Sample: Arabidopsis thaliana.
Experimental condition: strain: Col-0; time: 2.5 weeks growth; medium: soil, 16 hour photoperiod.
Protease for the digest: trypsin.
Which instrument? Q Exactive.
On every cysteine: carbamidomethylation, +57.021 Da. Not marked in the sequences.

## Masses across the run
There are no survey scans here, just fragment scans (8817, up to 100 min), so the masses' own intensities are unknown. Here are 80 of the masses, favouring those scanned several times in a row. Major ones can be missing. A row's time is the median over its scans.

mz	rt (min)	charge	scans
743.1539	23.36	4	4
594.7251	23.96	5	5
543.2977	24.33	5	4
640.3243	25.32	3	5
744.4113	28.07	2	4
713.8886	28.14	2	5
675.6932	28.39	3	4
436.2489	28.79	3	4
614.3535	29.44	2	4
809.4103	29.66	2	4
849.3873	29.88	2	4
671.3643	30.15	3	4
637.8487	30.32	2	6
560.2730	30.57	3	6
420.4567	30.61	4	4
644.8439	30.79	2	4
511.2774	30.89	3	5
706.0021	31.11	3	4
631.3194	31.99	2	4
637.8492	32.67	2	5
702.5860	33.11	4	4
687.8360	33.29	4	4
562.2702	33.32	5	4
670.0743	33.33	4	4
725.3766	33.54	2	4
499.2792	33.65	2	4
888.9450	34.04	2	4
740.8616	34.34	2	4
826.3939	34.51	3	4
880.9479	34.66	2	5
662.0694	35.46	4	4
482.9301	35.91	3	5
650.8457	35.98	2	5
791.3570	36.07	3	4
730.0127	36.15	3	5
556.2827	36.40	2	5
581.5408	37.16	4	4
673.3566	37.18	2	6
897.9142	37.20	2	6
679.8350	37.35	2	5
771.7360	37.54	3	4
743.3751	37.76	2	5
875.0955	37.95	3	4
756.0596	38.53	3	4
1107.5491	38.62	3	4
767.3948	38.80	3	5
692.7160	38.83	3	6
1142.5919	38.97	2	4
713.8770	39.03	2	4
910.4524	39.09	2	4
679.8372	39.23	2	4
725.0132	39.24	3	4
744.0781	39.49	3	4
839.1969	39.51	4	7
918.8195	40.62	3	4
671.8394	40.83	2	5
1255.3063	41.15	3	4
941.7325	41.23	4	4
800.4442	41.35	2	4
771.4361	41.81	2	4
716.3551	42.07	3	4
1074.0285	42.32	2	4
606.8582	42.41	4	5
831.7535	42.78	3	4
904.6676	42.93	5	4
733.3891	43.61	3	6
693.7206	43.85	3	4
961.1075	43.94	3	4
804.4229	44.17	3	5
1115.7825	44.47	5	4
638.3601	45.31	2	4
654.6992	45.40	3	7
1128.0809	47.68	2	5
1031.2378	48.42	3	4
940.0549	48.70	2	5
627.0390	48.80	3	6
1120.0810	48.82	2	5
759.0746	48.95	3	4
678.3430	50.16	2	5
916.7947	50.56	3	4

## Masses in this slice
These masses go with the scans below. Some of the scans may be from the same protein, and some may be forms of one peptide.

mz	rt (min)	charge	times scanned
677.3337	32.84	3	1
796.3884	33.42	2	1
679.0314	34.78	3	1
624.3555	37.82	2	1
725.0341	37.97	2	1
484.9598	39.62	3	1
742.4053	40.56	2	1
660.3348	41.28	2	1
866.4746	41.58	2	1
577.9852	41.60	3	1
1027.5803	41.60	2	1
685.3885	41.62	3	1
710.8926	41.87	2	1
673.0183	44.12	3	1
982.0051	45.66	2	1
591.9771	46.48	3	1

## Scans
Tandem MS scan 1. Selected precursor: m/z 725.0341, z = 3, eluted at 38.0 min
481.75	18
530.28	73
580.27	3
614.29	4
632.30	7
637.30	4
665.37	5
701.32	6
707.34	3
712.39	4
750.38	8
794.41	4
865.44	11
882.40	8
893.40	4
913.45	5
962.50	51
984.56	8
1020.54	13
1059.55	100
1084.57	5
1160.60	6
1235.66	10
Candidate: SYANTISYLTPPAENAGLYK
Chance of being right: 90%
What each peak is: 1059.55 [y10], 530.28 [y10++], 962.50 [y9], 481.75 [y9++], 865.44 [y8], 882.40 [b8-H2O], 632.30 [b6-H2O], 1160.60 [y11], 665.37 [y6], 794.41 [y7], 580.27 [PPAENA internal]

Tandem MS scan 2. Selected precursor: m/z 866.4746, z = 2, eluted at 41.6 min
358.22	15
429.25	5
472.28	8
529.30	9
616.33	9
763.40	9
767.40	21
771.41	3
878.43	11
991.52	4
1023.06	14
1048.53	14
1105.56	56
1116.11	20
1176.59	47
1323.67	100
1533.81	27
Candidate: VVPIFAGGLDFSGPVEK
Chance of being right: 99%
What each peak is: 1323.67 [y13], 1105.56 [y11], 1176.59 [y12], 1533.81 [y15], 767.40 [y15++], 358.22 [PIF internal], 1048.53 [y10], 878.43 [y8], 529.30 [y5], 763.40 [y7], 616.33 [y6], 472.28 [y4], 429.25 [PIFA internal], 991.52 [y9]

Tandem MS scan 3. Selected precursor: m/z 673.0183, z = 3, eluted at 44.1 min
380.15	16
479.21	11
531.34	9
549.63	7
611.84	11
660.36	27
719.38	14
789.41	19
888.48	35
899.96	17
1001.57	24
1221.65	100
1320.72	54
Candidate: FASYEVVGYLVEELRDK
Chance of being right: 90%
What each peak is: 1221.65 [y10], 1320.72 [y11], 888.48 [y7], 660.36 [y5], 1001.57 [y8], 789.41 [y6], 899.96 [y15++], 380.15 [SYE internal]

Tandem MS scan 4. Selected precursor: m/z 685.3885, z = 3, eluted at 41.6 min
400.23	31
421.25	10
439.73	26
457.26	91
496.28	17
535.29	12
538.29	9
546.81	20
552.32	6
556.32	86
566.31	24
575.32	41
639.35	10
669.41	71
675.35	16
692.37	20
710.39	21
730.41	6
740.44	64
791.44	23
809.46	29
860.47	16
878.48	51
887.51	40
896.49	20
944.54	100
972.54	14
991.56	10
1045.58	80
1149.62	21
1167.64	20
Candidate: QPIVNSAVSLTGFALVGGPAR
Chance of being right: 99%
What each peak is: 944.54 [y10], 457.26 [y5], 556.32 [y6], 1045.58 [y11], 669.41 [y7], 740.44 [y8], 878.48 [b9-H2O], 887.51 [y9], 400.23 [y4], 809.46 [b8], 791.44 [b8-H2O], 710.39 [b7], 1149.62 [b12-H2O], 692.37 [b7-H2O], 896.49 [b9], 1167.64 [b12], 535.29 [b5-NH3], 421.25 [b4-NH3], 991.56 [b10-H2O], 639.35 [b6], 552.32 [b5]

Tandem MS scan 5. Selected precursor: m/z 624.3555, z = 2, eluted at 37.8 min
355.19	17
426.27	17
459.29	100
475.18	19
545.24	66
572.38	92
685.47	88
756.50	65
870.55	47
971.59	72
Candidate: EFTNALIGLAAK
Chance of being right: 99%
What each peak is: 459.29 [y5], 572.38 [y6], 685.47 [y7], 971.59 [y10], 545.24 [b5-H2O], 756.50 [y8], 870.55 [y9]

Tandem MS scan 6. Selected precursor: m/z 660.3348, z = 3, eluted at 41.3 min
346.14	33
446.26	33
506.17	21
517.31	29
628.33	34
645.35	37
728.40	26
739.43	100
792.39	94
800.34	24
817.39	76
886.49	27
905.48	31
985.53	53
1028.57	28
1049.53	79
Candidate: LVVM(ox)DNELGSLM(ox)QALEGK
Chance of being right: 90%
What each peak is: 792.39 [y7], 1049.53 [y10], 985.53 [y10-CH4SO], 645.35 [y6], 628.33 [y6-NH3], 446.26 [y4], 905.48 [y8], 728.40 [y7-CH4SO], 800.34 [b7-NH3]

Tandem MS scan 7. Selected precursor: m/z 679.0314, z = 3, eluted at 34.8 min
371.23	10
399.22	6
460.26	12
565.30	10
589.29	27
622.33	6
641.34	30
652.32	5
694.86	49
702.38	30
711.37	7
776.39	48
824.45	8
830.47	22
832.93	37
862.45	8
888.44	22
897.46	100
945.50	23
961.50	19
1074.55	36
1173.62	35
Candidate: LKELYSQVEDKIEGIDR
Chance of being right: 99%
What each peak is: 897.46 [y15++], 694.86 [y12++], 776.39 [y13++], 832.93 [y14++], 1074.55 [y9], 1173.62 [y10], 641.34 [y16+++], 702.38 [y6], 589.29 [y5], 945.50 [y8], 830.47 [y7], 888.44 [y15-H2O++], 961.50 [y16++], 460.26 [y4], 371.23 [b3], 862.45 [b7]

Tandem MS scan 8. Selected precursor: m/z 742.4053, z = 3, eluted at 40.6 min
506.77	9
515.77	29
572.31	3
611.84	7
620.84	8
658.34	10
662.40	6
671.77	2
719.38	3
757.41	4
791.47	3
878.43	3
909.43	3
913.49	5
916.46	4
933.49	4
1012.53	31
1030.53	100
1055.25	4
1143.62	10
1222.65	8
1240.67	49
Candidate: unidentified

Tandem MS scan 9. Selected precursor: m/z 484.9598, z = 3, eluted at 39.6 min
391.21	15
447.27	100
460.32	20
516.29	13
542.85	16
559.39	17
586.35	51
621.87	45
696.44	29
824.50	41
Candidate: LPASFIQHVLSLK
Chance of being right: 99%
What each peak is: 447.27 [y12+++], 586.35 [y10++], 621.87 [y11++], 824.50 [y7], 696.44 [y6], 460.32 [y4], 559.39 [y5], 516.29 [b5]

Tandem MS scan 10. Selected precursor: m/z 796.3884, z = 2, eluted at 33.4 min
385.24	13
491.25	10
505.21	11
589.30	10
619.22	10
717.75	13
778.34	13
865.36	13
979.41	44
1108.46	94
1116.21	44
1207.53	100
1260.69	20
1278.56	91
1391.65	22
Candidate: ISLAVENSSWNDEK
Chance of being right: 99%
What each peak is: 1207.53 [y10], 1108.46 [y9], 1278.56 [y11], 979.41 [y8], 1391.65 [y12], 865.36 [y7], 778.34 [y6], 385.24 [b4]

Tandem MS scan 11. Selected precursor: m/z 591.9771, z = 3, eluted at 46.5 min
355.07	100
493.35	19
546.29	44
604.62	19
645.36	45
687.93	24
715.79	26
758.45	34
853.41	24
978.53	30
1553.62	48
Compared with scan 3, this peptide measures about 243.12 Da lighter. Shifted by that mass: that scan's y6 to 546.29 (y4 here), y7 to 645.36 (y5 here), y8 to 758.45 (y6 here), y10 to 978.53 (y8 here).
Candidate: FASYEVVGYLVEELR
Chance of being right: 90%
What each peak is: 645.36 [y5], 546.29 [y4], 758.45 [y6], 978.53 [y8], 853.41 [b8]

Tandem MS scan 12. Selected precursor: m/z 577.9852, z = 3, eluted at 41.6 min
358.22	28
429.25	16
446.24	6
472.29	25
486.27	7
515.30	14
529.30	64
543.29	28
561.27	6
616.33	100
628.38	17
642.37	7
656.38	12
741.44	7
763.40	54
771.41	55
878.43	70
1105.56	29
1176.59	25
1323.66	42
Same neutral mass as scan 2, at another charge and at about the same time. Shared peaks include scan 2's y5, y6, y7, y8, y11, y12 and y13.
Candidate: VVPIFAGGLDFSGPVEK
Chance of being right: 99%
What each peak is: 616.33 [y6], 878.43 [y8], 529.30 [y5], 763.40 [y7], 1323.66 [y13], 1105.56 [y11], 358.22 [PIF internal], 543.29 [PIFAGG internal], 1176.59 [y12], 429.25 [PIFA internal], 741.44 [b8]

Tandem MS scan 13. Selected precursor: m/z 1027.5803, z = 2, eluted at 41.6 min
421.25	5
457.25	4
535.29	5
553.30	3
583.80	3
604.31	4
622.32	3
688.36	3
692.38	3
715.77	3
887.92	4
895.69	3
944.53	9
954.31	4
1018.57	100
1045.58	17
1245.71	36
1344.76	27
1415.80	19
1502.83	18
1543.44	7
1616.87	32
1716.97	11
Same neutral mass as scan 4, in a different charge state and at about the same time. Recurring here: that scan's y5, y10 and y11.
Candidate: QPIVNSAVSLTGFALVGGPAR
Chance of being right: 90%
What each peak is: 1018.57 [prec-H2O++], 1245.71 [y13], 1616.87 [y17], 1344.76 [y14], 1415.80 [y15], 1502.83 [y16], 1045.58 [y11], 944.53 [y10], 535.29 [b5-NH3], 421.25 [b4-NH3], 457.25 [y5], 622.32 [b6-NH3], 692.38 [b7-H2O]

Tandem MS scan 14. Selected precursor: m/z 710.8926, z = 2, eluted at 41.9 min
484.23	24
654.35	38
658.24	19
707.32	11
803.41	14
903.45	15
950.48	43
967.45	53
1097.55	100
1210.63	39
Candidate: IPLFFDTTELPK
Chance of being right: 90%
What each peak is: 1097.55 [y9], 950.48 [y8], 1210.63 [y10], 654.35 [y11++], 803.41 [y7]

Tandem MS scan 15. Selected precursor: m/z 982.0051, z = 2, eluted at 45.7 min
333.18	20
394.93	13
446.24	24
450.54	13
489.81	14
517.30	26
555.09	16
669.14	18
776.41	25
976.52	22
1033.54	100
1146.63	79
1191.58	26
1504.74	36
Candidate: LVVM(ox)DNELGSLMQALEGK
Chance of being right: 90%
What each peak is: 1033.54 [y10], 1146.63 [y11], 1504.74 [y14], 517.30 [y5], 776.41 [y7], 976.52 [y9], 333.18 [y3]

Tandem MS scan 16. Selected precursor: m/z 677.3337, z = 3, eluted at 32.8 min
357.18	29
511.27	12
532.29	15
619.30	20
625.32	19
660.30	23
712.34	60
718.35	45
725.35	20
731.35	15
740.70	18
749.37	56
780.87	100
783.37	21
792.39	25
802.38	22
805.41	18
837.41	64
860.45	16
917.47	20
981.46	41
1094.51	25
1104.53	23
Candidate: ADAVLHFGTHGSLEFM(ox)PGK
Chance of being right: 90%
What each peak is: 780.87 [y14++], 837.41 [y7], 712.34 [y13++], 718.35 [b14++], 981.46 [y9], 357.18 [b4], 917.47 [y9-CH4SO], 860.45 [y8-CH4SO]

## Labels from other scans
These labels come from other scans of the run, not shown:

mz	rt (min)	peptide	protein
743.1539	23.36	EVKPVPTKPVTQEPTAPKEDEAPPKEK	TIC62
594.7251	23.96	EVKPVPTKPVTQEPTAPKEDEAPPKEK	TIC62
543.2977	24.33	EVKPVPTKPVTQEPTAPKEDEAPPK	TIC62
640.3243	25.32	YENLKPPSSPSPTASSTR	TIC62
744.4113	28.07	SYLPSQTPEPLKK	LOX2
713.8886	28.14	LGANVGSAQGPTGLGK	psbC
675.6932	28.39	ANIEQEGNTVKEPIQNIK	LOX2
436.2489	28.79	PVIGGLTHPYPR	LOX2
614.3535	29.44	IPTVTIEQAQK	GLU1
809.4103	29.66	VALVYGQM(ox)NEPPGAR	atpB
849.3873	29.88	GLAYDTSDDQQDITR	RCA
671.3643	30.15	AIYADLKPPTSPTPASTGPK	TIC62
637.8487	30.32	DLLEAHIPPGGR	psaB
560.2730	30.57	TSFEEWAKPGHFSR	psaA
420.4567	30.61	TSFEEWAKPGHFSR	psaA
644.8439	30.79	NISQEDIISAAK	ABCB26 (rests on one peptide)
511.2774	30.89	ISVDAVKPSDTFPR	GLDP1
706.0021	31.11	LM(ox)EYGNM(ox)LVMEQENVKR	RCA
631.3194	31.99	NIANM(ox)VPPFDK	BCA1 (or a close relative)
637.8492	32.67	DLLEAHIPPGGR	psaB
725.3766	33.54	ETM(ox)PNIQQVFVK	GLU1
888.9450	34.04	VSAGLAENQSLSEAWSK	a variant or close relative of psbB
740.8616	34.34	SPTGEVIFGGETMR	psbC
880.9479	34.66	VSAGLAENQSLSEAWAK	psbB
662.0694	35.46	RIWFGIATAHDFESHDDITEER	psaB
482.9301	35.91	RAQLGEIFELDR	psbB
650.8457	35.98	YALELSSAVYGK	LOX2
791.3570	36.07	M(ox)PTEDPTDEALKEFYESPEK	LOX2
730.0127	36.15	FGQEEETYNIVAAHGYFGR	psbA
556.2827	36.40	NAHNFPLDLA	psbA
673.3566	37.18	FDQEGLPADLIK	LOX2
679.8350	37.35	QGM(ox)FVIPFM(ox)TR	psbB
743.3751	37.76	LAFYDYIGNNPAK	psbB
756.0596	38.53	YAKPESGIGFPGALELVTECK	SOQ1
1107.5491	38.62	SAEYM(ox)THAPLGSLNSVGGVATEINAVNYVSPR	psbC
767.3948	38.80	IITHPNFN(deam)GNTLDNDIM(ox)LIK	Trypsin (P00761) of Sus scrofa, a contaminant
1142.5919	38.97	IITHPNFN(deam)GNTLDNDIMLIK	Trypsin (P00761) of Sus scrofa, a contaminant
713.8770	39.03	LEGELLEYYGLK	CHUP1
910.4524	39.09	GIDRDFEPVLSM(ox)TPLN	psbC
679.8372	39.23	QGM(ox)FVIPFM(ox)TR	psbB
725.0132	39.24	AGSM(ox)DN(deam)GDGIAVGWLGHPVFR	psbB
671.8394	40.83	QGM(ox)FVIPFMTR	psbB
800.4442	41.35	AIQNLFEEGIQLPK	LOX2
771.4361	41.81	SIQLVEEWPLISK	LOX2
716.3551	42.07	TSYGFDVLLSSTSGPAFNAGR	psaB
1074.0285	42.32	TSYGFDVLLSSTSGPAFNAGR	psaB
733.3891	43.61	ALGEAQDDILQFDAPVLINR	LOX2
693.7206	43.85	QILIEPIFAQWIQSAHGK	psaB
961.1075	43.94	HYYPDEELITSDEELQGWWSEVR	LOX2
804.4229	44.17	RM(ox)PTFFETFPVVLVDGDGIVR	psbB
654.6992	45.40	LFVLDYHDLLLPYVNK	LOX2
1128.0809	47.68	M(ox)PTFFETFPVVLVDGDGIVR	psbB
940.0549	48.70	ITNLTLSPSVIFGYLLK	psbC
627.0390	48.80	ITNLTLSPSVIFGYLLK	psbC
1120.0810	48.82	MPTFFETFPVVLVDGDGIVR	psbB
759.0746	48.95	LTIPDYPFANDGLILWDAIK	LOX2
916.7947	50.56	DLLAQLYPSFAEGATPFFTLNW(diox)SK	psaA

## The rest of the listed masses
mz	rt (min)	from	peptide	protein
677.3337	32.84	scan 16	ADAVLHFGTHGSLEFM(ox)PGK	CHLH
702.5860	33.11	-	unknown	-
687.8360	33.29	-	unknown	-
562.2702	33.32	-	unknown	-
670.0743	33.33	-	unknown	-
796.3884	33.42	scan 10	ISLAVENSSWNDEK	CHLH
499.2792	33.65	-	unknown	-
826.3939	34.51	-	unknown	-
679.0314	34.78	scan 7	LKELYSQVEDKIEGIDR	CHLH
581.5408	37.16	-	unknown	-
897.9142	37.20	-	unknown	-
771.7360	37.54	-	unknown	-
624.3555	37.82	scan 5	EFTNALIGLAAK	MSJ1.26
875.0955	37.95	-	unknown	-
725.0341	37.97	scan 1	SYANTISYLTPPAENAGLYK	CHLH
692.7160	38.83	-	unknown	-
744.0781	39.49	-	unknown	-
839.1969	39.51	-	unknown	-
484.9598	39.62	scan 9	LPASFIQHVLSLK	MSJ1.26
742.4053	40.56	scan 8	unknown	-
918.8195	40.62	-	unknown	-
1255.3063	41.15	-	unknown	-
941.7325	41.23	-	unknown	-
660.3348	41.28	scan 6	LVVM(ox)DNELGSLM(ox)QALEGK	CHLH
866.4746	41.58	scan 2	VVPIFAGGLDFSGPVEK	CHLH
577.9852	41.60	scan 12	VVPIFAGGLDFSGPVEK	CHLH
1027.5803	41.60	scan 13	QPIVNSAVSLTGFALVGGPAR	CHLH
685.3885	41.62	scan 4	QPIVNSAVSLTGFALVGGPAR	CHLH
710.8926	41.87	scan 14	IPLFFDTTELPK	MRL1
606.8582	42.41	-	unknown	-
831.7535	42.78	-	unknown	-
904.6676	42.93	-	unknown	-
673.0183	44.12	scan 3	FASYEVVGYLVEELRDK	CHLH
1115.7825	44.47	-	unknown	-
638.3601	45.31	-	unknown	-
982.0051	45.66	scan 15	LVVM(ox)DNELGSLMQALEGK	CHLH
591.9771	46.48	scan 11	FASYEVVGYLVEELR	CHLH
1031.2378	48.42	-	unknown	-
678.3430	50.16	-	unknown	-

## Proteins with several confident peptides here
- Scans 1, 2, 3, 4, 6, 7, 10, 11, 12, 13, 15 and 16: 9 peptides of Magnesium-chelatase subunit ChlH, chloroplastic (CHLH, Q9FNB0). These scans cover residues 106-122, 355-371, 380-400, 659-677, 715-734, 948-965, 1154-1167 and 1365-1381 of its 1381 residues.
- Scans 5 and 9: 2 peptides of DNA polymerase V family (MSJ1.26, Q9FGF4). These scans cover residues 281-292 and 478-490 of its 1306 residues.